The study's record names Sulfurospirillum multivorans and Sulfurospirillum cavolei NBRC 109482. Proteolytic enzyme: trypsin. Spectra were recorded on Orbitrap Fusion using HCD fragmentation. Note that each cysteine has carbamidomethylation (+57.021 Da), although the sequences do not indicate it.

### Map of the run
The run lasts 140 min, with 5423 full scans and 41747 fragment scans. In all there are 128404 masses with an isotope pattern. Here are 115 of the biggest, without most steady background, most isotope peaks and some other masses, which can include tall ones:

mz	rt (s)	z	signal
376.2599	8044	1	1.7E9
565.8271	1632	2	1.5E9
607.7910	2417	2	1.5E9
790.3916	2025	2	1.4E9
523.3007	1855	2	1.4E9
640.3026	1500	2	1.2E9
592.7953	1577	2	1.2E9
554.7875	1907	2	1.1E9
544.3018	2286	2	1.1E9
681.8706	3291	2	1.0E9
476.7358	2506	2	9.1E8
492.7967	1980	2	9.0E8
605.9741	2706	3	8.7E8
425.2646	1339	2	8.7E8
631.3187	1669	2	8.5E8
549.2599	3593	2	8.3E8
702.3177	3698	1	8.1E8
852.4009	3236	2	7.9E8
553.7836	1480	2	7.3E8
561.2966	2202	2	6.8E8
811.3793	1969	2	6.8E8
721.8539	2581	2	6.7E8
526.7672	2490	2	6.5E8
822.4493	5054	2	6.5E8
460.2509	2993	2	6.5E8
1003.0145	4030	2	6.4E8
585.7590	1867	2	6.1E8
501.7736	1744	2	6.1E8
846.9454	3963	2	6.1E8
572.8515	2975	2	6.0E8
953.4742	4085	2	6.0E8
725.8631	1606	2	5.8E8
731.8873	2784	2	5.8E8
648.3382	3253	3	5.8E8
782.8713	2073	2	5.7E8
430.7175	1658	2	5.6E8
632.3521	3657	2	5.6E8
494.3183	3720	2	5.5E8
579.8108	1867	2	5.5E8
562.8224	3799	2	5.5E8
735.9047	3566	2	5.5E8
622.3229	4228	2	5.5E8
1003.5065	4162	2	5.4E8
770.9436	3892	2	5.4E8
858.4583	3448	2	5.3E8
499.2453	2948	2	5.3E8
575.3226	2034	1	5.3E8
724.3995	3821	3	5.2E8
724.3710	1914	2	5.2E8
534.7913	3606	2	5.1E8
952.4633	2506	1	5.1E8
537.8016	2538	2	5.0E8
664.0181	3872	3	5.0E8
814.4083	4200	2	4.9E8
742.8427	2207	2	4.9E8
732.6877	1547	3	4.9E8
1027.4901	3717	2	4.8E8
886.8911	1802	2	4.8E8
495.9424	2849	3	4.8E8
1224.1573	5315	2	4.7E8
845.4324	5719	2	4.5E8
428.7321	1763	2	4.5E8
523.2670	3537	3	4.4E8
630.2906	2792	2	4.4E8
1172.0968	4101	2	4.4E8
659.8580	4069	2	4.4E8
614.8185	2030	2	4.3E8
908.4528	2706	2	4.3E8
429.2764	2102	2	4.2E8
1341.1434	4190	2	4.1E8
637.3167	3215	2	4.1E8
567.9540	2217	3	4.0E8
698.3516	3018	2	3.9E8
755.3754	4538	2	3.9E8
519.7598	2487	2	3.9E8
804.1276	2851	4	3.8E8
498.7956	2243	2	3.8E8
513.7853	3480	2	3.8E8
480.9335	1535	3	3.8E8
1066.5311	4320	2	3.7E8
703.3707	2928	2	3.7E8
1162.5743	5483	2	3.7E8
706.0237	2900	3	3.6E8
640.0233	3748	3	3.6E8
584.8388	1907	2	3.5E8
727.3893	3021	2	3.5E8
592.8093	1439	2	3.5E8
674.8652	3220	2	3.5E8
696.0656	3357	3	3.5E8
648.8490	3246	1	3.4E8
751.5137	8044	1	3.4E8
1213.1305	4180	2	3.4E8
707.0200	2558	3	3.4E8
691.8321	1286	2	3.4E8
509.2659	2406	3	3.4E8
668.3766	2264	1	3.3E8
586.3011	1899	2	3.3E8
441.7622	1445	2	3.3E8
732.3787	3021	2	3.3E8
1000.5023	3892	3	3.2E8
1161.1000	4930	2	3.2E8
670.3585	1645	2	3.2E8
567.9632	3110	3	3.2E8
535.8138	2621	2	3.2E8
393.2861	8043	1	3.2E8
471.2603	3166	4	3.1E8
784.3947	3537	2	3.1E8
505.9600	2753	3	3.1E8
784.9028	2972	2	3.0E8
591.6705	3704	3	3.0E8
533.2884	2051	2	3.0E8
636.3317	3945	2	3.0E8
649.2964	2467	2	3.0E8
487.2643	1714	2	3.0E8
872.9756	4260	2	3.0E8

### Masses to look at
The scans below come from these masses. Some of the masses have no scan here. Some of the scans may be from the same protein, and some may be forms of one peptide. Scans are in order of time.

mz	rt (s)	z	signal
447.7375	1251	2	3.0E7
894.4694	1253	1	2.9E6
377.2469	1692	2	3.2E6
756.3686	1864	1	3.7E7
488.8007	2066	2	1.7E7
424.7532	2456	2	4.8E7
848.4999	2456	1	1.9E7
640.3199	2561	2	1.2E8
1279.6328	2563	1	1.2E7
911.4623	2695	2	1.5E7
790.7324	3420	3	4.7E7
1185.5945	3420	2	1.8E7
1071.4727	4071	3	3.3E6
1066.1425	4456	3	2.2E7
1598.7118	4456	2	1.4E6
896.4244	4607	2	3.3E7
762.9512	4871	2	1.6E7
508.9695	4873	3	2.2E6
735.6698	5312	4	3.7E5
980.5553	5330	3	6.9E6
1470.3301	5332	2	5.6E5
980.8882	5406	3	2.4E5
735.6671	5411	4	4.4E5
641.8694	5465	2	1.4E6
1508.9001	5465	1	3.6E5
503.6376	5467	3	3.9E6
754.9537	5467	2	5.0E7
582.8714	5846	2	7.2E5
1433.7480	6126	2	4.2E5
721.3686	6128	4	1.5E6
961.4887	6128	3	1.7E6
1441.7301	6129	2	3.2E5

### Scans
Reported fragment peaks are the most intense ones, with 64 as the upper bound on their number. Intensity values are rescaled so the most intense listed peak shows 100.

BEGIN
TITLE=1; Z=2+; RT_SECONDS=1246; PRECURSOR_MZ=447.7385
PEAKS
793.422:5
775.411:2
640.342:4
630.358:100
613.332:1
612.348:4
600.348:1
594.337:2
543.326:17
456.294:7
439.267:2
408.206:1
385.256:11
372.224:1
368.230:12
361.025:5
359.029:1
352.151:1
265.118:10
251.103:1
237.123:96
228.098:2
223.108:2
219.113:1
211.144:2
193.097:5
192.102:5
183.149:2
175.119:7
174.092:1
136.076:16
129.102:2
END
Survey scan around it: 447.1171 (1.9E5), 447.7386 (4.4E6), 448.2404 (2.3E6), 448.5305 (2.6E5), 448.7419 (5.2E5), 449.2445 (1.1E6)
Annotated peaks: {"175.119": "y1 +R", "385.256": "y3 +PI", "456.294": "y4 +A", "543.326": "y5 +S", "630.358": "y6 +S", "793.422": "y7 +Y", "265.118": "b2 +TY", "352.151": "b3 +S", "368.230": "y3-NH3", "439.267": "y4-NH3", "612.348": "y6-H2O", "613.332": "y6-NH3", "775.411": "y7-H2O", "237.123": "a2", "183.149": "int. PI-CO", "211.144": "int. PI", "223.108": "int. YS-CO", "251.103": "int. YS", "136.076": "immonium Y"}
Interpretation: TYSSAPIR 99%

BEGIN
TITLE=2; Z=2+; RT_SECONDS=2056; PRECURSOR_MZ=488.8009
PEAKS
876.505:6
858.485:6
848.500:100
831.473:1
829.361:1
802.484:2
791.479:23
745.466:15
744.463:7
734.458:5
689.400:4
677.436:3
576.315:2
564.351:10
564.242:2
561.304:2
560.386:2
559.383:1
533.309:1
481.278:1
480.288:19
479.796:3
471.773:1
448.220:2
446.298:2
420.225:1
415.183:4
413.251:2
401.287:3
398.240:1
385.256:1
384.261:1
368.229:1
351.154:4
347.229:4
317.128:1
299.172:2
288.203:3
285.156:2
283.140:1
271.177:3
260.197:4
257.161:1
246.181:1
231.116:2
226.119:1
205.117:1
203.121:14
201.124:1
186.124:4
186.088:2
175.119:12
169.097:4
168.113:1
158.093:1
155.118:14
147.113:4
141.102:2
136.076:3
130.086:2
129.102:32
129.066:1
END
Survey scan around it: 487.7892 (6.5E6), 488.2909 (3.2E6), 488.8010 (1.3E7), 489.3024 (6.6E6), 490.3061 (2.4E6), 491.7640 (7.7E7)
Annotated peaks: {"175.119": "y1 +R", "288.203": "y2 +I", "401.287": "y3 +I", "564.351": "y4 +Y", "677.436": "y5 +L", "734.458": "y6 +G", "791.479": "y7 +G", "848.500": "y8 +G", "186.124": "b2 +KG", "413.251": "b5 +GGL", "576.315": "b6 +Y", "689.400": "b7 +I", "802.484": "b8 +I", "158.093": "y1-NH3", "271.177": "y2-NH3", "384.261": "y3-NH3", "831.473": "y8-NH3", "168.113": "b2-H2O", "169.097": "b2-NH3", "226.119": "b3-NH3", "283.140": "b4-NH3", "385.256": "a5", "479.796": "parent-H2O++", "480.288": "parent-NH3++", "285.156": "int. GGGL", "136.076": "immonium Y"}
Interpretation: KGGGLYIIR 99%
Likely interfering peptide: VMGQIVTVK, 2+, precursor 487.79. Ions: y1 147.113, b2 231.116, y2 246.181, y3 347.229, y4 446.298, y5 559.383, y7 744.463

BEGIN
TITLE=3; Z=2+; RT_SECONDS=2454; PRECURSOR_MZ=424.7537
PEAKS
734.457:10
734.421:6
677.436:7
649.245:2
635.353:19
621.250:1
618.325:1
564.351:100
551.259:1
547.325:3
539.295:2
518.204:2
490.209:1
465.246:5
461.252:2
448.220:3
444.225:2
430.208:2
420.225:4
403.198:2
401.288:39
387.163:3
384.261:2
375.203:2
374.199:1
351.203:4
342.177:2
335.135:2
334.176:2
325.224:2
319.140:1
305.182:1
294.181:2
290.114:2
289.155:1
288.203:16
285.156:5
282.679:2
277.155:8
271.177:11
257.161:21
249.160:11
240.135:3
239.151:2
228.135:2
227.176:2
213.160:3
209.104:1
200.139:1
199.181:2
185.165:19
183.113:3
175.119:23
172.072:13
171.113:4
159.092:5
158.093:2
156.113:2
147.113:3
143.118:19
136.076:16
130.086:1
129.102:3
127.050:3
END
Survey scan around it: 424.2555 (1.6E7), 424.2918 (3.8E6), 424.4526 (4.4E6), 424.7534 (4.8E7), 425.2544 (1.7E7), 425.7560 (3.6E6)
Compared with scan 2, the neutral mass is about 128.09 Da lighter. The peaks in common include scan 2's y1, y2, y3, y4, y5 and y6. Moved by the same mass: that scan's b5 to 285.156 (b4 here), b6 to 448.220 (b5 here).
Annotated peaks: {"175.119": "y1 +R", "288.203": "y2 +I", "401.288": "y3 +I", "564.351": "y4 +Y", "282.679": "y4++", "677.436": "y5 +L", "734.457": "y6 +G", "172.072": "b3 +GGG", "285.156": "b4 +L", "448.220": "b5 +Y", "158.093": "y1-NH3", "271.177": "y2-NH3", "384.261": "y3-NH3", "547.325": "y4-NH3", "430.208": "b5-H2O", "257.161": "a4", "420.225": "a5", "143.118": "int. GL-CO", "171.113": "int. GL", "199.181": "int. II-CO", "227.176": "int. II", "228.135": "int. GGL", "249.160": "int. LY-CO", "277.155": "int. LY", "334.176": "int. GLY", "136.076": "immonium Y"}
Interpretation: GGGLYIIR 99%
Likely interfering peptide: DRDMMWIHAPHGTK, 4+, precursor 424.45. Ions: y1 147.113, y3 305.182, b3 387.163, b4 518.204, y5 539.295, b5 649.245

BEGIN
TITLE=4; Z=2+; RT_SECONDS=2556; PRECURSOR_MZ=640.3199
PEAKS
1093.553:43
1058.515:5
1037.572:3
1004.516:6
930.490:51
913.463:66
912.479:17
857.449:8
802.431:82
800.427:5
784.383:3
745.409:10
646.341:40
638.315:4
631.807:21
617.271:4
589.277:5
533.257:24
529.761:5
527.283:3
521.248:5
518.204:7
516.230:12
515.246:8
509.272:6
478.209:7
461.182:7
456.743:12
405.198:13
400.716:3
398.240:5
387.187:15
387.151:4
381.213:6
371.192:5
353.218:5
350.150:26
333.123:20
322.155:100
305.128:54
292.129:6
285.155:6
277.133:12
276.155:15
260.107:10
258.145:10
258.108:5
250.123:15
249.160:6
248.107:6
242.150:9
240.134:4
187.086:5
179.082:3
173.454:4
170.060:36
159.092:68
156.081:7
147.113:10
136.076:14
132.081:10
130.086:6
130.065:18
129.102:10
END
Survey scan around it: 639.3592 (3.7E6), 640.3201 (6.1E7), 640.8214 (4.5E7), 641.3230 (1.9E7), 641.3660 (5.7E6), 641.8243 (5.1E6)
Annotated peaks: {"147.113": "y1 +K", "276.155": "y2 +E", "405.198": "y3 +E", "533.257": "y4 +Q", "646.341": "y5 +L", "745.409": "y6 +V", "802.431": "y7 +G", "930.490": "y8 +Q", "1093.553": "y9 +Y", "350.150": "b2 +WY", "478.209": "b3 +Q", "129.102": "y1-H2O", "130.086": "y1-NH3", "258.145": "y2-H2O", "387.187": "y3-H2O", "515.246": "y4-H2O", "516.230": "y4-NH3", "912.479": "y8-H2O", "913.463": "y8-NH3", "456.743": "y8-H2O++", "461.182": "b3-NH3", "518.204": "b4-NH3", "617.271": "b5-NH3", "322.155": "a2", "631.807": "parent-NH3++", "242.150": "int. LQ", "258.108": "int. QE", "285.155": "int. QGV", "292.129": "int. YQ", "371.192": "int. LQE", "387.151": "int. QEE", "398.240": "int. QGVL", "136.076": "immonium Y", "159.092": "immonium W"}
Interpretation: WYQGVLQEEK 99%

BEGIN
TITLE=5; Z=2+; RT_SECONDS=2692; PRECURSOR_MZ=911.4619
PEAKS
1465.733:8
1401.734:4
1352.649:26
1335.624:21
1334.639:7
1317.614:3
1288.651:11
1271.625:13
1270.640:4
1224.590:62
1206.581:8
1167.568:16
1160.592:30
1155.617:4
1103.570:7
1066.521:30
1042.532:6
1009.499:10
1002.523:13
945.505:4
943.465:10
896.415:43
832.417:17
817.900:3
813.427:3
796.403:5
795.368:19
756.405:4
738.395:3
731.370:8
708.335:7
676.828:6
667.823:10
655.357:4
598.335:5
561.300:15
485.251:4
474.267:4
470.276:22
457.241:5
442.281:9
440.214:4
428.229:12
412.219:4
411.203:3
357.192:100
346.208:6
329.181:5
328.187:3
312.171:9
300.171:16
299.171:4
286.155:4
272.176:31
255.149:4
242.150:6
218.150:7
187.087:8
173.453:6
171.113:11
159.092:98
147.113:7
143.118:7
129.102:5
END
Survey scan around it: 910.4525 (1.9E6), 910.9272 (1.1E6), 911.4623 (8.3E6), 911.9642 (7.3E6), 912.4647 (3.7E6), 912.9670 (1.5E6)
Annotated peaks: {"147.113": "y1 +K", "218.150": "y2 +A", "346.208": "y3 +Q", "474.267": "y4 +Q", "561.300": "y5 +S", "708.335": "y6 +M[Oxidation]", "795.368": "y7 +S", "896.415": "y8 +T", "1009.499": "y9 +I", "1066.521": "y10 +G", "1167.568": "y11 +T", "1224.590": "y12 +G", "1352.649": "y13 +Q", "676.828": "y13++", "1465.733": "y14 +I", "171.113": "b2 +AV", "357.192": "b3 +W", "470.276": "b4 +I", "598.335": "b5 +Q", "655.357": "b6 +G", "756.405": "b7 +T", "813.427": "b8 +G", "129.102": "y1-H2O", "329.181": "y3-NH3", "457.241": "y4-NH3", "731.370": "y7-CH4SO", "832.417": "y8-CH4SO", "945.505": "y9-CH4SO", "1002.523": "y10-CH4SO", "1103.570": "y11-CH4SO", "1160.592": "y12-CH4SO", "1206.581": "y12-H2O", "1288.651": "y13-CH4SO", "1334.639": "y13-H2O", "1335.624": "y13-NH3", "667.823": "y13-H2O++", "1401.734": "y14-CH4SO", "817.900": "y15-NH3++", "738.395": "b7-H2O", "796.403": "b8-NH3", "143.118": "a2", "442.281": "a4", "242.150": "int. IQ", "272.176": "int. WI-CO", "286.155": "int. VW", "299.171": "int. IQG", "300.171": "int. WI", "428.229": "int. WIQ", "485.251": "int. WIQG", "159.092": "immonium W"}
Interpretation: AVWIQGTGITSM[Oxidation]SQQAK 99%

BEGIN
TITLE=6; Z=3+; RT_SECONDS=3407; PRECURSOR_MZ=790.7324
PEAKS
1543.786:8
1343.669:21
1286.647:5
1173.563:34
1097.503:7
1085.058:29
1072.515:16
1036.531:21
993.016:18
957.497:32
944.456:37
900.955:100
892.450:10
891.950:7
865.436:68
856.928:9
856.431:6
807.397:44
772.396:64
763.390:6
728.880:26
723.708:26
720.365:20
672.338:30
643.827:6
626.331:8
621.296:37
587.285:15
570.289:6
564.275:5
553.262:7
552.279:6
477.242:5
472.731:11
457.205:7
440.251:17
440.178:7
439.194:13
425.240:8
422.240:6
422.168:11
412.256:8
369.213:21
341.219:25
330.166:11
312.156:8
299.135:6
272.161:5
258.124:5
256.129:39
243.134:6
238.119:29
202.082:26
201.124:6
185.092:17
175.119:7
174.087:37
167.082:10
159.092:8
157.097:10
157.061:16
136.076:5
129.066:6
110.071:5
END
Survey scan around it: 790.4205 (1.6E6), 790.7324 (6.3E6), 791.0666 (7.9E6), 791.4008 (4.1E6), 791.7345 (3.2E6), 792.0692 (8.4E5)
Annotated peaks: {"175.119": "y1 +R", "477.242": "y4 +SNT", "564.275": "y5 +S", "621.296": "y6 +G", "720.365": "y7 +V", "807.397": "y8 +S", "944.456": "y9 +H", "472.731": "y9++", "1072.515": "y10 +Q", "1173.563": "y11 +T", "587.285": "y11++", "1286.647": "y12 +I", "643.827": "y12++", "1343.669": "y13 +G", "672.338": "y13++", "728.880": "y14++ +L", "1543.786": "y15 +S", "772.396": "y15++", "865.436": "y16++ +W", "900.955": "y17++ +A", "957.497": "y18++ +I", "993.016": "y19++ +A", "1036.531": "y20++ +S", "1085.058": "y21++ +P", "723.708": "y21+++", "202.082": "b2 +NS", "299.135": "b3 +P", "457.205": "b5 +SA", "570.289": "b6 +I", "763.390": "y15-H2O++", "856.431": "y16-H2O++", "856.928": "y16-NH3++", "891.950": "y17-H2O++", "892.450": "y17-NH3++", "439.194": "b5-H2O", "440.178": "b5-NH3", "552.279": "b6-H2O", "553.262": "b6-NH3", "174.087": "a2", "157.097": "int. VG", "167.082": "int. SP-H2O", "185.092": "int. SP", "201.124": "int. SL", "238.119": "int. PSA-H2O", "256.129": "int. PSA", "258.124": "int. AW", "272.161": "int. SAI", "369.213": "int. PSAI", "440.251": "int. PSAIA", "626.331": "int. PSAIAW", "110.071": "immonium H", "159.092": "immonium W"}
Interpretation: NSPSAIAWSLGITQHSVGSSNTR 99%

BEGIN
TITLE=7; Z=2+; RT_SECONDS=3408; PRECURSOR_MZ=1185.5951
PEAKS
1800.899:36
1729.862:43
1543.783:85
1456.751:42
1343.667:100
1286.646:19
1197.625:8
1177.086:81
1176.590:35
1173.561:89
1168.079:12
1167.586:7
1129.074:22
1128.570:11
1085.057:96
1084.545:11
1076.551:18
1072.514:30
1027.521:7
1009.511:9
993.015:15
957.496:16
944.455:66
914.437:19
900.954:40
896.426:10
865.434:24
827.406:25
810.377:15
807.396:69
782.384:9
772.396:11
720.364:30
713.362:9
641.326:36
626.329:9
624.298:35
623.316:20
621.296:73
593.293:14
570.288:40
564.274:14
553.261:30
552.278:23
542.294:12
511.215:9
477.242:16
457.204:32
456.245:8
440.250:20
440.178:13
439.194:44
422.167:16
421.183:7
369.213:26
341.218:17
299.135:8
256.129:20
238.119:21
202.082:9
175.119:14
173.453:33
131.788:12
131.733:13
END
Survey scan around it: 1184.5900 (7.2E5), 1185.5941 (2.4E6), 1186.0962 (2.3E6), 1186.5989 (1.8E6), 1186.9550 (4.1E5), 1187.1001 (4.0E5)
The same neutral mass as scan 6, at another charge and at about the same time. Recurring here: that scan's y13, y15, y15++, y16++, y17++, y18++, y19++ and y21++.
Annotated peaks: {"175.119": "y1 +R", "477.242": "y4 +SNT", "564.274": "y5 +S", "621.296": "y6 +G", "720.364": "y7 +V", "807.396": "y8 +S", "944.455": "y9 +H", "1072.514": "y10 +Q", "1173.561": "y11 +T", "1286.646": "y12 +I", "1343.667": "y13 +G", "1456.751": "y14 +L", "1543.783": "y15 +S", "772.396": "y15++", "1729.862": "y16 +W", "865.434": "y16++", "1800.899": "y17 +A", "900.954": "y17++", "957.496": "y18++ +I", "993.015": "y19++ +A", "1085.057": "y21++ +PS", "1128.570": "y22++ +S", "202.082": "b2 +NS", "299.135": "b3 +P", "457.204": "b5 +SA", "570.288": "b6 +I", "641.326": "b7 +A", "827.406": "b8 +W", "914.437": "b9 +S", "1027.521": "b10 +L", "1084.545": "b11 +G", "1197.625": "b12 +I", "1076.551": "y21-NH3++", "439.194": "b5-H2O", "440.178": "b5-NH3", "552.278": "b6-H2O", "553.261": "b6-NH3", "623.316": "b7-H2O", "624.298": "b7-NH3", "810.377": "b8-NH3", "896.426": "b9-H2O", "1009.511": "b10-H2O", "542.294": "a6", "1176.590": "parent-H2O++", "1177.086": "parent-NH3++", "238.119": "int. PSA-H2O", "256.129": "int. PSA", "369.213": "int. PSAI", "440.250": "int. PSAIA", "626.329": "int. PSAIAW", "1129.074": "y22++ isotope"}
Interpretation: NSPSAIAWSLGITQHSVGSSNTR 99%

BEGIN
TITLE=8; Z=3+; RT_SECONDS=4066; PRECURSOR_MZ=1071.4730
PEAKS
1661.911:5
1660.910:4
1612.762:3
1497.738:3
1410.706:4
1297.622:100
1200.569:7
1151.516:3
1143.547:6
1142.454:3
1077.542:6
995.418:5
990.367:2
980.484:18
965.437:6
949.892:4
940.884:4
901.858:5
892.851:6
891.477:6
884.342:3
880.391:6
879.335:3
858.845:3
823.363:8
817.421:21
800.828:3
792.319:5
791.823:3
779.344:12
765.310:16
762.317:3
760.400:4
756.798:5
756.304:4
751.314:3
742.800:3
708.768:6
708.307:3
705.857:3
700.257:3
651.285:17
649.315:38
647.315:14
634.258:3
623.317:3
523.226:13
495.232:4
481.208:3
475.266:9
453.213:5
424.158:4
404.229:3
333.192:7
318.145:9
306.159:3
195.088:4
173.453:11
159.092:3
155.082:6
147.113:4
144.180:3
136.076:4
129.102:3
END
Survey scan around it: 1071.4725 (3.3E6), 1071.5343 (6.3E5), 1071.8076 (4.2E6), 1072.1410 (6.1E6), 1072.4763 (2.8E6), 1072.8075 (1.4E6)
Annotated peaks: {"147.113": "y1 +K", "333.192": "y2 +W", "404.229": "y3 +A", "475.266": "y4 +A", "647.315": "y6 +GD", "760.400": "y7 +L", "817.421": "y8 +G", "980.484": "y9 +Y", "1143.547": "y10 +Y", "1200.569": "y11 +G", "1297.622": "y12 +P", "649.315": "y12++", "1410.706": "y13 +L", "705.857": "y13++", "1497.738": "y14 +S", "1612.762": "y15 +D", "195.088": "b2 +GH", "424.158": "b4 +DN", "523.226": "b5 +V", "651.285": "b6 +Q", "708.307": "b7 +G", "779.344": "b8 +A", "880.391": "b9 +T", "995.418": "b10 +D", "1142.454": "b11 +M[Oxidation]", "708.768": "b13++ +CN", "765.310": "b14++ +L", "800.828": "b15++ +A", "901.858": "b17++ +DS", "129.102": "y1-H2O", "634.258": "b6-NH3", "762.317": "b8-NH3", "700.257": "b13-NH3++", "756.304": "b14-H2O++", "756.798": "b14-NH3++", "791.823": "b15-H2O++", "792.319": "b15-NH3++", "892.851": "b17-H2O++", "949.892": "b18-NH3++", "495.232": "a5", "155.082": "int. PG", "318.145": "int. PGY", "481.208": "int. PGYY", "136.076": "immonium Y", "159.092": "immonium W"}
Interpretation: GHDNVQGATDM[Oxidation]CNLADSLPGYYGLGDAAWK 99%

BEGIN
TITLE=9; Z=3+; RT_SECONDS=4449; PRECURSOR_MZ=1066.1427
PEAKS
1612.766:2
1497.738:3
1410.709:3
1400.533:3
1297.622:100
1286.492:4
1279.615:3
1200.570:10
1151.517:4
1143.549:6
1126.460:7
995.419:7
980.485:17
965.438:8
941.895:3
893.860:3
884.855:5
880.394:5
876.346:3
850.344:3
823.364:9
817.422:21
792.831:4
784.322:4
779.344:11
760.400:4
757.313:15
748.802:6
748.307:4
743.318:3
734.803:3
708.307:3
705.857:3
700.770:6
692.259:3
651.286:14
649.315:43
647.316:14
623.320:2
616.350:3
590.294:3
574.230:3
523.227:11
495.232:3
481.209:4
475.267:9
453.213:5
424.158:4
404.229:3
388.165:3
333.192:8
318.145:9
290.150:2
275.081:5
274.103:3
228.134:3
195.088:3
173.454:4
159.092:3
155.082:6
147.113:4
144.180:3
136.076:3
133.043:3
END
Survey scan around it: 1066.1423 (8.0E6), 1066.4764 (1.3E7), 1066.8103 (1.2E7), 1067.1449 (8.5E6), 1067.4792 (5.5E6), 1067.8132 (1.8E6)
Against scan 8, the neutral mass is about 15.99 Da lighter. Shared peaks include that scan's y10, y11, y12, y12++, y13, y13++, y14 and y15. Shifted by that mass, divided by the ion's charge: that scan's b11 to 1126.460, b13++ to 700.770, b14++ to 757.313, b15++ to 792.831, b17++ to 893.860.
Annotated peaks: {"147.113": "y1 +K", "333.192": "y2 +W", "404.229": "y3 +A", "475.267": "y4 +A", "590.294": "y5 +D", "647.316": "y6 +G", "760.400": "y7 +L", "817.422": "y8 +G", "980.485": "y9 +Y", "1143.549": "y10 +Y", "1200.570": "y11 +G", "1297.622": "y12 +P", "649.315": "y12++", "1410.709": "y13 +L", "705.857": "y13++", "1497.738": "y14 +S", "1612.766": "y15 +D", "195.088": "b2 +GH", "424.158": "b4 +DN", "523.227": "b5 +V", "651.286": "b6 +Q", "708.307": "b7 +G", "779.344": "b8 +A", "880.394": "b9 +T", "995.419": "b10 +D", "1126.460": "b11 +M", "1286.492": "b12 +C", "1400.533": "b13 +N", "700.770": "b13++", "757.313": "b14++ +L", "792.831": "b15++ +A", "850.344": "b16++ +D", "893.860": "b17++ +S", "1279.615": "y12-H2O", "692.259": "b13-NH3++", "748.307": "b14-H2O++", "748.802": "b14-NH3++", "784.322": "b15-NH3++", "884.855": "b17-H2O++", "941.895": "b18-NH3++", "495.232": "a5", "155.082": "int. PG", "228.134": "int. VQ", "274.103": "int. ADS", "275.081": "int. CN", "318.145": "int. PGY", "388.165": "int. CNL", "481.209": "int. PGYY", "133.043": "immonium C(cam)", "136.076": "immonium Y", "159.092": "immonium W"}
Interpretation: GHDNVQGATDMCNLADSLPGYYGLGDAAWK 99%

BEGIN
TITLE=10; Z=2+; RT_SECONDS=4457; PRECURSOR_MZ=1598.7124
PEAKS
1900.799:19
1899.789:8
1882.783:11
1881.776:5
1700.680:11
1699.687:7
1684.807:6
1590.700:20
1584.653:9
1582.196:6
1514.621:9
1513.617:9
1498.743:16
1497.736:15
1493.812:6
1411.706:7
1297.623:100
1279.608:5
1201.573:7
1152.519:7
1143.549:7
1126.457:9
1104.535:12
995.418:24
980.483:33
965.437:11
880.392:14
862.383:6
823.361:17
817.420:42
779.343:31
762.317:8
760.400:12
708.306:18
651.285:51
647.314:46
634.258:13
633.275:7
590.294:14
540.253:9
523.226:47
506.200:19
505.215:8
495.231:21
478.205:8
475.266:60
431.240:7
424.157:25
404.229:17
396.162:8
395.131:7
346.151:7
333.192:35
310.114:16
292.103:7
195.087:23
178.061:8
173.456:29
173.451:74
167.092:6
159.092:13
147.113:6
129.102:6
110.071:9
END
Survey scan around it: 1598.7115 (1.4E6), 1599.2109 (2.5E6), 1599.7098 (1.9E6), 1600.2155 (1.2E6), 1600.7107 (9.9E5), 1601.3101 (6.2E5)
The same neutral mass as scan 9, at another charge and at about the same time. The peaks in common include that scan's y5, y6, y7, y8, y9, y10, y12 and y14.
Annotated peaks: {"147.113": "y1 +K", "333.192": "y2 +W", "404.229": "y3 +A", "475.266": "y4 +A", "590.294": "y5 +D", "647.314": "y6 +G", "760.400": "y7 +L", "817.420": "y8 +G", "980.483": "y9 +Y", "1143.549": "y10 +Y", "1297.623": "y12 +PG", "1497.736": "y14 +SL", "195.087": "b2 +GH", "310.114": "b3 +D", "424.157": "b4 +N", "523.226": "b5 +V", "651.285": "b6 +Q", "708.306": "b7 +G", "779.343": "b8 +A", "880.392": "b9 +T", "995.418": "b10 +D", "1126.457": "b11 +M", "1513.617": "b14 +CNL", "1584.653": "b15 +A", "1699.687": "b16 +D", "1899.789": "b18 +SL", "129.102": "y1-H2O", "1279.608": "y12-H2O", "292.103": "b3-H2O", "505.215": "b5-H2O", "506.200": "b5-NH3", "633.275": "b6-H2O", "634.258": "b6-NH3", "762.317": "b8-NH3", "862.383": "b9-H2O", "1881.776": "b18-H2O", "1882.783": "b18-NH3", "167.092": "a2", "396.162": "a4", "495.231": "a5", "110.071": "immonium H", "159.092": "immonium W", "1498.743": "y14 isotope", "1514.621": "b14 isotope", "1700.680": "b16 isotope"}
Interpretation: GHDNVQGATDMCNLADSLPGYYGLGDAAWK 99%

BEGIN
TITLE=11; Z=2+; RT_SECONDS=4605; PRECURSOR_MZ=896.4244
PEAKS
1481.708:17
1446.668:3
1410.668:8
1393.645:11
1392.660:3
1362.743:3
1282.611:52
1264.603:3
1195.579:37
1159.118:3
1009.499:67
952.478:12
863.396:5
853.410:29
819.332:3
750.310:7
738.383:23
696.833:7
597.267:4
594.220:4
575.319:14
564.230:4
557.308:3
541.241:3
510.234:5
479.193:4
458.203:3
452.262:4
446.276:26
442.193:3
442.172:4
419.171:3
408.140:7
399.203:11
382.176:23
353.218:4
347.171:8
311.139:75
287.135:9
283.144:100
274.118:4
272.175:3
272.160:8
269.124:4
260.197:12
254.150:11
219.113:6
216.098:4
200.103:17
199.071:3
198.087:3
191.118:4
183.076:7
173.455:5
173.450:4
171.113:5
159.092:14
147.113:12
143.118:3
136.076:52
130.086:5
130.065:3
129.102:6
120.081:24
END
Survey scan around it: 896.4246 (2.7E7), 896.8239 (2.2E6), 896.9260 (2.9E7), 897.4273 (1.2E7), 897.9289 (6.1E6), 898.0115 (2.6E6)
Annotated peaks: {"147.113": "y1 +K", "260.197": "y2 +L", "446.276": "y3 +W", "575.319": "y4 +E", "738.383": "y5 +Y", "853.410": "y6 +D", "952.478": "y7 +V", "1009.499": "y8 +G", "1195.579": "y9 +W", "1282.611": "y10 +S", "1410.668": "y11 +Q", "1481.708": "y12 +A", "311.139": "b2 +YF", "382.176": "b3 +A", "510.234": "b4 +Q", "597.267": "b5 +S", "129.102": "y1-H2O", "130.086": "y1-NH3", "557.308": "y4-H2O", "1264.603": "y10-H2O", "1392.660": "y11-H2O", "1393.645": "y11-NH3", "696.833": "y11-H2O++", "283.144": "a2", "191.118": "int. FA-CO", "198.087": "int. QS-H2O", "200.103": "int. AQ", "216.098": "int. QS", "219.113": "int. FA", "269.124": "int. AQS-H2O", "274.118": "int. SW", "287.135": "int. AQS", "347.171": "int. FAQ", "408.140": "int. DYE", "458.203": "int. WGVD", "479.193": "int. YEW", "594.220": "int. DYEW", "120.081": "immonium F", "136.076": "immonium Y", "159.092": "immonium W"}
Interpretation: YFAQSWGVDYEWLK 99%

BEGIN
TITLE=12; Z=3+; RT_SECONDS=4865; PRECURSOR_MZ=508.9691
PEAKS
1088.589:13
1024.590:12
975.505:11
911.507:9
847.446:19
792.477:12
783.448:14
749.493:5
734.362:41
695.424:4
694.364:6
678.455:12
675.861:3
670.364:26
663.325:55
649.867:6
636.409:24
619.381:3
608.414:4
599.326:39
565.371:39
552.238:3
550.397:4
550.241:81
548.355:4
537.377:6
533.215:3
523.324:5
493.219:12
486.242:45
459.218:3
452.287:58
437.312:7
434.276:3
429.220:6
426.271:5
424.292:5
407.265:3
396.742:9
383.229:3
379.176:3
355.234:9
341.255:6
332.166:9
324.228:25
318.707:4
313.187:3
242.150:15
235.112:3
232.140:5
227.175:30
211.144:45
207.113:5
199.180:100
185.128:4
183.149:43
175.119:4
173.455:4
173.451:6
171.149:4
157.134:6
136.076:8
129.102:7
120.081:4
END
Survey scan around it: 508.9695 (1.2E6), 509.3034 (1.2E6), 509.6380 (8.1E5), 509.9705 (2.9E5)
Annotated peaks: {"175.119": "y1 +R", "232.140": "y2 +G", "379.176": "y3 +M[Oxidation]", "493.219": "y4 +N", "550.241": "y5 +G", "663.325": "y6 +L", "332.166": "y6++", "734.362": "y7 +A", "847.446": "y8 +I", "975.505": "y9 +Q", "1088.589": "y10 +L", "649.867": "y12++ +PI", "227.175": "b2 +II", "324.228": "b3 +P", "437.312": "b4 +I", "550.397": "b5 +L", "678.455": "b6 +Q", "429.220": "y4-CH4SO", "486.242": "y5-CH4SO", "533.215": "y5-NH3", "599.326": "y6-CH4SO", "670.364": "y7-CH4SO", "783.448": "y8-CH4SO", "911.507": "y9-CH4SO", "1024.590": "y10-CH4SO", "199.180": "a2", "157.134": "int. IA-CO", "183.149": "int. IP-CO", "185.128": "int. IA", "211.144": "int. IP", "242.150": "int. LQ", "313.187": "int. QIA", "355.234": "int. ILQ", "426.271": "int. LQIA", "452.287": "int. PILQ", "565.371": "int. PILQI", "636.409": "int. PILQIA"}
Interpretation: IIPILQIALGNM[Oxidation]GR 99%

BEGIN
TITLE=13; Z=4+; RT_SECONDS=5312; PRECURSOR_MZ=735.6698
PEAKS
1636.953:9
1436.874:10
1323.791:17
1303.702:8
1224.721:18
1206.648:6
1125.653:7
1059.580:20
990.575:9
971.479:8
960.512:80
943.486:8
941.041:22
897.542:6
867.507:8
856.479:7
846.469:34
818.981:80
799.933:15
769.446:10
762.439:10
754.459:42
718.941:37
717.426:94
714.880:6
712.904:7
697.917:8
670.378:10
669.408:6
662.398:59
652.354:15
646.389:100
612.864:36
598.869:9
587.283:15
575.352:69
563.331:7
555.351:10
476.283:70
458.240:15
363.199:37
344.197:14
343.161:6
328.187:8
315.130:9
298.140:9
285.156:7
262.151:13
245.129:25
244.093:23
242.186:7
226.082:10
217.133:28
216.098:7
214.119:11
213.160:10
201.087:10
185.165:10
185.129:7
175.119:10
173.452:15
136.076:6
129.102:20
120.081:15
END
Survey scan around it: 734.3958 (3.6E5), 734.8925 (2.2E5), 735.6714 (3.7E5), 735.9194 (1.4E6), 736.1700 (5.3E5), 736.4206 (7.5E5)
Annotated peaks: {"175.119": "y1 +R", "262.151": "y2 +S", "363.199": "y3 +T", "476.283": "y4 +L", "575.352": "y5 +V", "646.389": "y6 +A", "717.426": "y7 +A", "846.469": "y8 +E", "960.512": "y9 +N", "1059.580": "y10 +V", "1206.648": "y11 +F", "1303.702": "y12 +P", "652.354": "y12++", "242.186": "b2 +IK", "555.351": "b5 +EAL", "670.378": "b6 +D", "897.542": "b8 +KV", "1125.653": "b10 +DL", "563.331": "b10++", "1224.721": "b11 +V", "612.864": "b11++", "1323.791": "b12 +V", "662.398": "b12++", "1436.874": "b13 +I", "718.941": "b13++", "754.459": "b14++ +A", "1636.953": "b15 +E", "818.981": "b15++", "867.507": "b16++ +P", "941.041": "b17++ +F", "990.575": "b18++ +V", "943.486": "y9-NH3", "799.933": "y15-H2O++", "185.129": "int. AL", "185.165": "int. LV-CO", "201.087": "int. EA", "213.160": "int. LV", "214.119": "int. VN", "216.098": "int. NE-CO", "217.133": "int. PF-CO", "226.082": "int. NE-H2O", "244.093": "int. NE", "245.129": "int. PF", "298.140": "int. AEP", "315.130": "int. NEA", "328.187": "int. VDL", "343.161": "int. VNE", "344.197": "int. PFV", "458.240": "int. PFVN", "587.283": "int. PFVNE", "120.081": "immonium F"}
Interpretation: IKEALDKVDLVVIAEPFVNEAAVLTSR 99%

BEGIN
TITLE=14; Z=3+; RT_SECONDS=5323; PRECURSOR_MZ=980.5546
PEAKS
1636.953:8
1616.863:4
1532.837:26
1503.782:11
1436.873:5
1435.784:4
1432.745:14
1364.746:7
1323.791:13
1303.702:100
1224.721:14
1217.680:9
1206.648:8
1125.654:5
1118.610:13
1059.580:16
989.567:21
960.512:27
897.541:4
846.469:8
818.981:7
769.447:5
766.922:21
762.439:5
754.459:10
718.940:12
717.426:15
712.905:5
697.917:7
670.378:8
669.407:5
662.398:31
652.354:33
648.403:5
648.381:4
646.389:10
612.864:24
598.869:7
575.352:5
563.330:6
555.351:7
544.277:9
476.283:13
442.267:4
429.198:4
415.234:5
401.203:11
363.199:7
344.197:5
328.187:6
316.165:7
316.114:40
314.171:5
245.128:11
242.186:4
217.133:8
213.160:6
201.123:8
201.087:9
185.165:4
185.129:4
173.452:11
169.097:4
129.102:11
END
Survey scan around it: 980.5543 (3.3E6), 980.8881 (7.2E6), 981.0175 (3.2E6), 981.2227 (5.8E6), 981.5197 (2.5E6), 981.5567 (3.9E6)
Same neutral mass as scan 13, in a different charge state and at about the same time. Recurring here: that scan's y6, y7, y8, y9, y10, y11, y12 and y12++.
Annotated peaks: {"363.199": "y3 +TSR", "476.283": "y4 +L", "575.352": "y5 +V", "646.389": "y6 +A", "717.426": "y7 +A", "846.469": "y8 +E", "960.512": "y9 +N", "1059.580": "y10 +V", "1206.648": "y11 +F", "1303.702": "y12 +P", "652.354": "y12++", "1432.745": "y13 +E", "1503.782": "y14 +A", "1616.863": "y15 +I", "242.186": "b2 +IK", "442.267": "b4 +EA", "555.351": "b5 +L", "670.378": "b6 +D", "897.541": "b8 +KV", "1125.654": "b10 +DL", "563.330": "b10++", "1224.721": "b11 +V", "612.864": "b11++", "1323.791": "b12 +V", "662.398": "b12++", "1436.873": "b13 +I", "718.940": "b13++", "754.459": "b14++ +A", "1636.953": "b15 +E", "818.981": "b15++", "185.129": "int. AL", "185.165": "int. LV-CO", "213.160": "int. LV", "217.133": "int. PF-CO", "245.128": "int. PF", "314.171": "int. EAL", "328.187": "int. VDL", "344.197": "int. PFV"}
Interpretation: IKEALDKVDLVVIAEPFVNEAAVLTSR 99%
Likely interfering peptide: AEDIPAFVEPYLELVQK, 2+, precursor 981.02. Ions: b2 201.087, b3 316.114, b4 429.198, y8 989.567, y9 1118.610, y10 1217.680, y11 1364.746, y12 1435.784, y13 1532.837

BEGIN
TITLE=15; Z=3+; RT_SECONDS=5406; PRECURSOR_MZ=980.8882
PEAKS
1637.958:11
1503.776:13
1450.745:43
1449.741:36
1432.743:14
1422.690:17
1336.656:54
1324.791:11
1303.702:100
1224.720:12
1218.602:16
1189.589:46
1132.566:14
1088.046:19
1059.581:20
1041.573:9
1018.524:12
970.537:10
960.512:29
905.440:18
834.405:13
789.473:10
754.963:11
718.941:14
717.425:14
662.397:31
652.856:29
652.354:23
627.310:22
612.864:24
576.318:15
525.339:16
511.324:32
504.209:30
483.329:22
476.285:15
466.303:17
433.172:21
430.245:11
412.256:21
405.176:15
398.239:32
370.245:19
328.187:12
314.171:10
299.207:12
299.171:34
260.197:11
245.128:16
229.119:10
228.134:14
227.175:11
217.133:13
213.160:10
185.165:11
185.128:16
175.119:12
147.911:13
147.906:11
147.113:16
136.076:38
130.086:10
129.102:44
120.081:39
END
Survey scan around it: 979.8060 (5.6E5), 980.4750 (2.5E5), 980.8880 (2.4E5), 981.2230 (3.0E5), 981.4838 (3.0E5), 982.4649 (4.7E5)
Annotated peaks: {"175.119": "y1 +R", "476.285": "y4 +LTS", "717.425": "y7 +AAV", "960.512": "y9 +NE", "1059.581": "y10 +V", "1303.702": "y12 +PF", "652.354": "y12++", "1432.743": "y13 +E", "1503.776": "y14 +A", "1224.720": "b11", "612.864": "b11++", "662.397": "b12++ +V", "718.941": "b13++ +I", "1041.573": "y10-H2O", "314.171": "int. EAL", "328.187": "int. VDL", "120.081": "immonium F", "652.856": "y12++ isotope"}
Interpretation: IKEALDKVDLVVIAEPFVNEAAVLTSR selected as M+1 90%

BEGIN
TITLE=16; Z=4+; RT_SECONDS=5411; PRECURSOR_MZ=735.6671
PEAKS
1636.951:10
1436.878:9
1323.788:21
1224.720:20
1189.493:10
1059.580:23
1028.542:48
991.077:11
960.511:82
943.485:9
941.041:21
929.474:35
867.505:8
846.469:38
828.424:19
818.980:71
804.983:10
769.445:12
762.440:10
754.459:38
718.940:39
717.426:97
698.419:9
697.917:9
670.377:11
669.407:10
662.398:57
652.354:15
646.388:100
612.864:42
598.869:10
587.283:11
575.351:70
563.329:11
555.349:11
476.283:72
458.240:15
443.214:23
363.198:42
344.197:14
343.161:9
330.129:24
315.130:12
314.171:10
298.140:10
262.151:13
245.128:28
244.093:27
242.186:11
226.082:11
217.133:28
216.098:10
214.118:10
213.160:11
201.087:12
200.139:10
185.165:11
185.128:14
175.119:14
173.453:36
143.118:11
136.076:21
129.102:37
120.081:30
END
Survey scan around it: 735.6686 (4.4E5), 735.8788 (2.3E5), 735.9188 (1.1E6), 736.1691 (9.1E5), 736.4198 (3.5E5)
The same neutral mass as scan 14, in a different charge state. Shared peaks include that scan's y4, y5, y6, y7, y8, y9, y10 and y12++.
Annotated peaks: {"175.119": "y1 +R", "262.151": "y2 +S", "363.198": "y3 +T", "476.283": "y4 +L", "575.351": "y5 +V", "646.388": "y6 +A", "717.426": "y7 +A", "846.469": "y8 +E", "960.511": "y9 +N", "1059.580": "y10 +V", "652.354": "y12++ +PF", "242.186": "b2 +IK", "555.349": "b5 +EAL", "670.377": "b6 +D", "563.329": "b10++", "1224.720": "b11 +V", "612.864": "b11++", "1323.788": "b12 +V", "662.398": "b12++", "1436.878": "b13 +I", "718.940": "b13++", "754.459": "b14++ +A", "1636.951": "b15 +E", "818.980": "b15++", "867.505": "b16++ +P", "941.041": "b17++ +F", "943.485": "y9-NH3", "185.128": "int. AL", "185.165": "int. LV-CO", "201.087": "int. EA", "213.160": "int. LV", "214.118": "int. VN", "216.098": "int. NE-CO", "217.133": "int. PF-CO", "226.082": "int. NE-H2O", "244.093": "int. NE", "245.128": "int. PF", "298.140": "int. AEP", "314.171": "int. EAL", "315.130": "int. NEA", "343.161": "int. VNE", "344.197": "int. PFV", "458.240": "int. PFVN", "587.283": "int. PFVNE", "120.081": "immonium F"}
Interpretation: IKEALDKVDLVVIAEPFVNEAAVLTSR 98%

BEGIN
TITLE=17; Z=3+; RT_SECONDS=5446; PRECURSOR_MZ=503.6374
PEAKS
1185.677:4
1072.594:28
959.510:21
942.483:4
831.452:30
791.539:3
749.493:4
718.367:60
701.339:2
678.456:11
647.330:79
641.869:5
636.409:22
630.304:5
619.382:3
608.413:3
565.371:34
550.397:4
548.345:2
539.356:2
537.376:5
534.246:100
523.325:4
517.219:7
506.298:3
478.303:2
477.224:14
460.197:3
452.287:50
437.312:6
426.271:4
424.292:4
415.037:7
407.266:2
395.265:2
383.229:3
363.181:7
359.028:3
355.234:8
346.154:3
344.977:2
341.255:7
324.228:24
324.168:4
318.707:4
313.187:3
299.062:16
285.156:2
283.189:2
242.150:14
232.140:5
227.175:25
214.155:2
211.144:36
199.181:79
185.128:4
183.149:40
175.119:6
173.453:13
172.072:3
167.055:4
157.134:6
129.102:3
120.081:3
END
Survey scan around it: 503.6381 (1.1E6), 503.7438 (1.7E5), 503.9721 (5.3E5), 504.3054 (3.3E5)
Relative to scan 12, this peptide measures about 16.00 Da lighter. Shared peaks include scan 12's b2, b3, b4, b5, b6, y1 and y2. Shifted by that mass, divided by the ion's charge: scan 12's y3 to 363.181, y4 to 477.224, y5 to 534.246, y6 to 647.330, y6++ to 324.168.
Annotated peaks: {"175.119": "y1 +R", "232.140": "y2 +G", "363.181": "y3 +M", "477.224": "y4 +N", "534.246": "y5 +G", "647.330": "y6 +L", "324.168": "y6++", "718.367": "y7 +A", "831.452": "y8 +I", "959.510": "y9 +Q", "1072.594": "y10 +L", "1185.677": "y11 +I", "641.869": "y12++ +P", "227.175": "b2 +II", "324.228": "b3 +P", "437.312": "b4 +I", "550.397": "b5 +L", "678.456": "b6 +Q", "791.539": "b7 +I", "346.154": "y3-NH3", "460.197": "y4-NH3", "517.219": "y5-NH3", "630.304": "y6-NH3", "701.339": "y7-NH3", "942.483": "y9-NH3", "199.181": "a2", "157.134": "int. IA-CO", "172.072": "int. GN", "183.149": "int. IP-CO", "185.128": "int. IA", "211.144": "int. IP", "214.155": "int. LQ-CO", "242.150": "int. LQ", "285.156": "int. LGN", "313.187": "int. QIA", "355.234": "int. ILQ", "426.271": "int. LQIA", "452.287": "int. PILQ", "565.371": "int. PILQI", "636.409": "int. PILQIA"}
Interpretation: IIPILQIALGNMGR 99%

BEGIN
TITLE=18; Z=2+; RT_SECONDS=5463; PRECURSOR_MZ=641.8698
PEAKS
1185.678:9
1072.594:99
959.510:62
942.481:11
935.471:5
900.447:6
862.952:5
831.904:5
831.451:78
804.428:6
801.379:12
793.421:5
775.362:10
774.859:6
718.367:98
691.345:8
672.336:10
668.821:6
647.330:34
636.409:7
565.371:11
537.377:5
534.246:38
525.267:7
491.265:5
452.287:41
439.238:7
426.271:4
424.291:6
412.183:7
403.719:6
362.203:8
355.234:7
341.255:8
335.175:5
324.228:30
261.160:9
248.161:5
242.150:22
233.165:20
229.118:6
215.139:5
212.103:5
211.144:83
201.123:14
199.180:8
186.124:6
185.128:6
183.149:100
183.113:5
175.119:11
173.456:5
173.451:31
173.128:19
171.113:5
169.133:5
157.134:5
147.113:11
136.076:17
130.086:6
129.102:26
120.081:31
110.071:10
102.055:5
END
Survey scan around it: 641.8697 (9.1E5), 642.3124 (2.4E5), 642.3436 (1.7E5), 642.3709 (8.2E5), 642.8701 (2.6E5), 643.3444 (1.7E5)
Compared with scan 17, the neutral mass is about 226.17 Da lighter. The peaks in common include that scan's y1, y5, y6, y7, y8, y9, y10 and y11. Moved by the same mass: scan 17's b4 to 211.144 (b2 here), b5 to 324.228 (b3 here), b6 to 452.287 (b4 here), b7 to 565.371 (b5 here).
Annotated peaks: {"175.119": "y1 +R", "534.246": "y5", "647.330": "y6 +L", "718.367": "y7 +A", "831.451": "y8 +I", "959.510": "y9 +Q", "1072.594": "y10 +L", "1185.678": "y11 +I", "211.144": "b2 +PI", "324.228": "b3 +L", "452.287": "b4 +Q", "565.371": "b5 +I", "636.409": "b6 +A", "942.481": "y9-NH3", "183.149": "a2", "424.291": "a4", "537.377": "a5", "157.134": "int. IA-CO", "171.113": "int. LG", "185.128": "int. IA", "242.150": "int. LQ", "355.234": "int. ILQ", "426.271": "int. LQIA"}
Interpretation: PILQIALGNMGR 95% / PILQLALGNMGR 5%

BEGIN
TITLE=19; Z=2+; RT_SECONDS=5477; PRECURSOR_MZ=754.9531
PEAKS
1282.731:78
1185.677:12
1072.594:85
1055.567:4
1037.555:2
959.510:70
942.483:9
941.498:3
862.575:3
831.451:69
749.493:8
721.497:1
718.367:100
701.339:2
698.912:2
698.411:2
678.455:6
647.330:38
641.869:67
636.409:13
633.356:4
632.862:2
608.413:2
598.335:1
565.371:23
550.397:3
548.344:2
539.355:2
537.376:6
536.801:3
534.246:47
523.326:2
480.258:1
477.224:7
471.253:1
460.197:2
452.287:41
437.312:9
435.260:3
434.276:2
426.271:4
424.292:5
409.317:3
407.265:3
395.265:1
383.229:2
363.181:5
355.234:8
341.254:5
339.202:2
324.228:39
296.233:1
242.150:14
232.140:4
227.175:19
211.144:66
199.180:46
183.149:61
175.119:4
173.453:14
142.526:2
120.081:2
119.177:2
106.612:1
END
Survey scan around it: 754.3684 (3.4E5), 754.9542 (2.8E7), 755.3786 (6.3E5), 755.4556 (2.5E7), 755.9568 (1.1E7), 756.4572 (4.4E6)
Same neutral mass as scan 17, at another charge. The peaks in common include scan 17's y5, y6, y7, y8, y9, y10, y11 and y12++.
Annotated peaks: {"175.119": "y1 +R", "232.140": "y2 +G", "363.181": "y3 +M", "477.224": "y4 +N", "534.246": "y5 +G", "647.330": "y6 +L", "718.367": "y7 +A", "831.451": "y8 +I", "959.510": "y9 +Q", "480.258": "y9++", "1072.594": "y10 +L", "536.801": "y10++", "1185.677": "y11 +I", "1282.731": "y12 +P", "641.869": "y12++", "698.411": "y13++ +I", "227.175": "b2 +II", "324.228": "b3 +P", "437.312": "b4 +I", "550.397": "b5 +L", "678.455": "b6 +Q", "862.575": "b8 +IA", "460.197": "y4-NH3", "701.339": "y7-NH3", "942.483": "y9-NH3", "1055.567": "y10-NH3", "633.356": "y12-NH3++", "199.180": "a2", "296.233": "a3", "409.317": "a4", "183.149": "int. IP-CO", "211.144": "int. IP", "242.150": "int. LQ", "355.234": "int. ILQ", "426.271": "int. LQIA", "452.287": "int. PILQ", "565.371": "int. PILQI", "636.409": "int. PILQIA", "698.912": "y13++ isotope"}
Interpretation: IIPILQIALGNMGR 99%

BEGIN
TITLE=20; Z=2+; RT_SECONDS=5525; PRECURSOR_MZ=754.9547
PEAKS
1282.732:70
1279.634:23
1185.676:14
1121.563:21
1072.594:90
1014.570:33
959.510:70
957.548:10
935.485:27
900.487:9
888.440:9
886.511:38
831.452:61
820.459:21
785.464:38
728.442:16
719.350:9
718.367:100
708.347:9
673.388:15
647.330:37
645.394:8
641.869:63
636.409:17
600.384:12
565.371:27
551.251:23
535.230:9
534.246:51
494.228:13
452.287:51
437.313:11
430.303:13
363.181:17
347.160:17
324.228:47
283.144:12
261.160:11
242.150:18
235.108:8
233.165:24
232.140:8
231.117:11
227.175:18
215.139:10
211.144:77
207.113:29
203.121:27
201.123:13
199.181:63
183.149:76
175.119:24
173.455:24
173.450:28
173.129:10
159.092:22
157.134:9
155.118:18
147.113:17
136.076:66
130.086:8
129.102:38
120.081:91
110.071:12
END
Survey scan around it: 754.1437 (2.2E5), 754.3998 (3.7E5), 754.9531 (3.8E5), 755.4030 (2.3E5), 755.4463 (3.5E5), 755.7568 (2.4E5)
Same precursor as scan 19. Recurring here: scan 19's y6, y7, y8, y9, y10, y11, y12 and y12++.
Annotated peaks: {"175.119": "y1 +R", "232.140": "y2 +G", "363.181": "y3 +M", "534.246": "y5 +GN", "647.330": "y6 +L", "718.367": "y7 +A", "831.452": "y8 +I", "959.510": "y9 +Q", "1072.594": "y10 +L", "1185.676": "y11 +I", "1282.732": "y12 +P", "641.869": "y12++", "227.175": "b2 +II", "324.228": "b3 +P", "437.313": "b4 +I", "199.181": "a2", "242.150": "int. ALG", "452.287": "int. PILQ", "565.371": "int. PILQI", "636.409": "int. PILQIA"}
Interpretation: IIPILQIALGNMGR 99%
Likely interfering peptide: VMGTWDFGADLGLK, 2+, precursor 755.37. Ions: y1 147.113, b2 231.117, y4 430.303, y7 673.388, y8 820.459, y9 935.485, y10 1121.563, y12 1279.634

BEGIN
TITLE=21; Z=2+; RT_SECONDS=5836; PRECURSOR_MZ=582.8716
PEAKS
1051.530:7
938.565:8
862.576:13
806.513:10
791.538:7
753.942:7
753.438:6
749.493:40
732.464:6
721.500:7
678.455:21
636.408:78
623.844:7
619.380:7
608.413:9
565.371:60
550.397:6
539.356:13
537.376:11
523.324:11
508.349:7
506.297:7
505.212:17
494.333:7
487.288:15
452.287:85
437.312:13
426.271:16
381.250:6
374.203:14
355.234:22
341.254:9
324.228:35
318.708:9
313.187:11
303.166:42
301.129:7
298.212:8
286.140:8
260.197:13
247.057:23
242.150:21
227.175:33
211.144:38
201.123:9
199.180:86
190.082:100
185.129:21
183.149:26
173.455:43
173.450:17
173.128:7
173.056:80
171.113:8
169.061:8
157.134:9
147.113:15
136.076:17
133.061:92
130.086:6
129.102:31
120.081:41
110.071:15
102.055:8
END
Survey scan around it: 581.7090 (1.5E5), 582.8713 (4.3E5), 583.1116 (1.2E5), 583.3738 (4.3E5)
Relative to scan 17, the neutral mass is about 344.16 Da lighter. Shared peaks include that scan's b2, b3, b4, b5, b6 and b7. Moved by the same mass: scan 17's y4 to 133.061 (y1 here), y5 to 190.082 (y2 here), y6 to 303.166 (y3 here), y7 to 374.203 (y4 here), y8 to 487.288 (y5 here).
Annotated peaks: {"133.061": "y1 +N", "190.082": "y2 +G", "303.166": "y3 +L", "374.203": "y4 +A", "487.288": "y5 +I", "938.565": "y9", "227.175": "b2 +II", "324.228": "b3 +P", "437.312": "b4 +I", "550.397": "b5 +L", "678.455": "b6 +Q", "791.538": "b7 +I", "862.576": "b8 +A", "173.056": "y2-NH3", "286.140": "y3-NH3", "199.180": "a2", "242.150": "int. ALG", "298.212": "int. IAL", "313.187": "int. QIA", "355.234": "int. ILQ", "426.271": "int. LQIA", "452.287": "int. PILQ", "565.371": "int. PILQI", "636.408": "int. PILQIA"}
Interpretation: IIPILQIALGN 99%

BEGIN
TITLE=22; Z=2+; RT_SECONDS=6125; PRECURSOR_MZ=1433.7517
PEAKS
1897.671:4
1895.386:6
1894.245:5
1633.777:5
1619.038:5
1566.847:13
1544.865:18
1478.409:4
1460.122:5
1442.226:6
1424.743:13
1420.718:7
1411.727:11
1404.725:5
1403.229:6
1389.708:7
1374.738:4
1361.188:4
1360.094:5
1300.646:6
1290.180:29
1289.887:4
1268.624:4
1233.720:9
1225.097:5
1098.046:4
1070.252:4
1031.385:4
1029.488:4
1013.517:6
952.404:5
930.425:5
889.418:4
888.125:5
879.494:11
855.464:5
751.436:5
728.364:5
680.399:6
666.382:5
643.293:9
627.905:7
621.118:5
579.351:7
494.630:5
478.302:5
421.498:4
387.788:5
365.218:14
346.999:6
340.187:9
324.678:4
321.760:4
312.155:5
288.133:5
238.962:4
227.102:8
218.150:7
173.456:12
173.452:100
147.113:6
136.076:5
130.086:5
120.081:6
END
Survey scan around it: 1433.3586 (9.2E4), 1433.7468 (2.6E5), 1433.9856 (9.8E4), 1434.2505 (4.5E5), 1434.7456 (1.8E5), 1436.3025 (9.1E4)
Annotated peaks: {"147.113": "y1 +K", "218.150": "y2 +A", "365.218": "y3 +F", "478.302": "y4 +L", "579.351": "y5 +T", "680.399": "y6 +T", "751.436": "y7 +A", "879.494": "y8 +Q", "1233.720": "y11 +QII", "1566.847": "y14 +PVD[Cation:Na]", "1290.180": "y24++", "288.133": "b2 +WT", "728.364": "b6", "930.425": "b8 +SD", "1029.488": "b9 +V", "1300.646": "b12 +TGI", "1633.777": "b15 +PVD[Cation:Na]", "130.086": "y1-NH3", "1424.743": "parent-H2O++", "340.187": "int. PEL", "643.293": "int. PELTSD", "120.081": "immonium F"}
Interpretation: WTPELTSDVTGIPVDQIIQATTLFAK with a sodium ion in place of a proton (+21.982 Da); the site is not settled 90%

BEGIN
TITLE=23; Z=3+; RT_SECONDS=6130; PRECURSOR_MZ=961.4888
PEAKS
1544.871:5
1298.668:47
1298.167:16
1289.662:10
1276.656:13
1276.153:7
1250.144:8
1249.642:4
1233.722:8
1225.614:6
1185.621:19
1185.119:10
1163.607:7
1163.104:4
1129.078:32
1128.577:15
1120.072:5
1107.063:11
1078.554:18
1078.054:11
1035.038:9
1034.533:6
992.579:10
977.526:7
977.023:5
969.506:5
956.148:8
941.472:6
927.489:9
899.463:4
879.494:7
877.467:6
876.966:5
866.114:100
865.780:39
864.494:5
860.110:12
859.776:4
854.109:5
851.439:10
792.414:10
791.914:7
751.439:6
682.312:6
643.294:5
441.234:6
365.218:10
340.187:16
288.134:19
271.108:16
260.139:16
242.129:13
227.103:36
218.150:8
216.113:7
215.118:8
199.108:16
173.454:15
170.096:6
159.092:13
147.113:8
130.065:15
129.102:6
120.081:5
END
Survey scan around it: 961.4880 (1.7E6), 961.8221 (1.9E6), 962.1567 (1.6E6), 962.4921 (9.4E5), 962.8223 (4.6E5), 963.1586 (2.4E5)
Relative to scan 22, the neutral mass is about 15.96 Da heavier. Recurring here: that scan's b2, y1, y2, y3, y7, y8 and y11. Shifted by that mass, divided by the ion's charge: that scan's y24++ to 1298.167.
Annotated peaks: {"147.113": "y1 +K", "218.150": "y2 +A", "365.218": "y3 +F", "751.439": "y7", "879.494": "y8 +Q", "992.579": "y9 +I", "1233.722": "y11 +QI", "791.914": "y14++ +PVD[Cation:Ca]", "876.966": "y16++ +GI", "927.489": "y17++ +T", "977.023": "y18++ +V", "1034.533": "y19++ +D", "1078.054": "y20++ +S", "1128.577": "y21++ +T", "1185.119": "y22++ +L", "1249.642": "y23++ +E", "1298.167": "y24++ +P", "865.780": "y24+++", "899.463": "y25+++ +T", "288.134": "b2 +WT", "129.102": "y1-H2O", "1120.072": "y21-NH3++", "1289.662": "y24-NH3++", "260.139": "a2", "340.187": "int. PEL", "441.234": "int. TPEL", "643.294": "int. PELTSD", "120.081": "immonium F", "159.092": "immonium W", "792.414": "y14++ isotope", "866.114": "y24+++ isotope", "877.467": "y16++ isotope", "977.526": "y18++ isotope", "1035.038": "y19++ isotope", "1078.554": "y20++ isotope", "1129.078": "y21++ isotope", "1185.621": "y22++ isotope", "1250.144": "y23++ isotope"}
Interpretation: WTPELTSDVTGIPVDQIIQATTLFAK and a calcium ion in place of two protons (+37.947 Da), position not fixed by the fragments 90%

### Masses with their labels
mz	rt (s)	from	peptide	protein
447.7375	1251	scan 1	TYSSAPIR	fdhA3
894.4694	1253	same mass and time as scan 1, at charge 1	TYSSAPIR	fdhA3
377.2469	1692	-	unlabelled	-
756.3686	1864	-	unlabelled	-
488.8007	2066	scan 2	KGGGLYIIR	fdhA3
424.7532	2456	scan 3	GGGLYIIR	fdhA3
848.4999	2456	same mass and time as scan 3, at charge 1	GGGLYIIR	fdhA3
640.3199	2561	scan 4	WYQGVLQEEK	fdhA3
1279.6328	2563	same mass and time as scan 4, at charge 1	WYQGVLQEEK	fdhA3
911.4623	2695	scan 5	AVWIQGTGITSM[Oxidation]SQQAK	fdhA3
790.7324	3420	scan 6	NSPSAIAWSLGITQHSVGSSNTR	fdhA3
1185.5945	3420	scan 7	NSPSAIAWSLGITQHSVGSSNTR	fdhA3
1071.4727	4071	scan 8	GHDNVQGATDM[Oxidation]CNLADSLPGYYGLGDAAWK	fdhA3
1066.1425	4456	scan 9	GHDNVQGATDMCNLADSLPGYYGLGDAAWK	fdhA3
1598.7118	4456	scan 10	GHDNVQGATDMCNLADSLPGYYGLGDAAWK	fdhA3
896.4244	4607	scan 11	YFAQSWGVDYEWLK	fdhA3
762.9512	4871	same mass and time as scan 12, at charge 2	IIPILQIALGNM[Oxidation]GR	fdhA3
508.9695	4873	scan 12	IIPILQIALGNM[Oxidation]GR	fdhA3
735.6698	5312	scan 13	IKEALDKVDLVVIAEPFVNEAAVLTSR	fdhA3
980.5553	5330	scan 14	IKEALDKVDLVVIAEPFVNEAAVLTSR	fdhA3
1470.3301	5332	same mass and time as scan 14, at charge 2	IKEALDKVDLVVIAEPFVNEAAVLTSR	fdhA3
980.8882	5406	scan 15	IKEALDKVDLVVIAEPFVNEAAVLTSR selected as M+1	fdhA3
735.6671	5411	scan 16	IKEALDKVDLVVIAEPFVNEAAVLTSR	fdhA3
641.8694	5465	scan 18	PILQIALGNMGR	fdhA3
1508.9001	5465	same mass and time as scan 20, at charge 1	IIPILQIALGNMGR	fdhA3
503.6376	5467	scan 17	IIPILQIALGNMGR	fdhA3
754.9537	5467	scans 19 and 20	IIPILQIALGNMGR	fdhA3
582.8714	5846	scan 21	IIPILQIALGN	fdhA3
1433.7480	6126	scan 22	WTPELTSDVTGIPVDQIIQATTLFAK with a sodium ion in place of a proton (+21.982 Da) (unlocalised)	fdhA3
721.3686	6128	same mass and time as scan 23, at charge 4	WTPELTSDVTGIPVDQIIQATTLFAK plus a calcium ion in place of two protons (+37.947 Da), site not determined	fdhA3
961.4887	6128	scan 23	WTPELTSDVTGIPVDQIIQATTLFAK plus a calcium ion in place of two protons (+37.947 Da), site not determined	fdhA3
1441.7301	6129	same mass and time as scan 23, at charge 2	WTPELTSDVTGIPVDQIIQATTLFAK with a calcium ion in place of two protons (+37.947 Da) (unlocalised)	fdhA3

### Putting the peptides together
- Scans 1, 2, 3, 4, 5, 6, 7, 8, 9, 10, 11, 12, 13, 14, 15, 16, 17, 18, 19, 20, 21, 22 and 23: 13 peptides of Formate dehydrogenase, catalytic subunit alpha FdhA (fdhA3, A0AA86AQU3). These scans cover residues 310-425 and 444-505 of its 945 residues.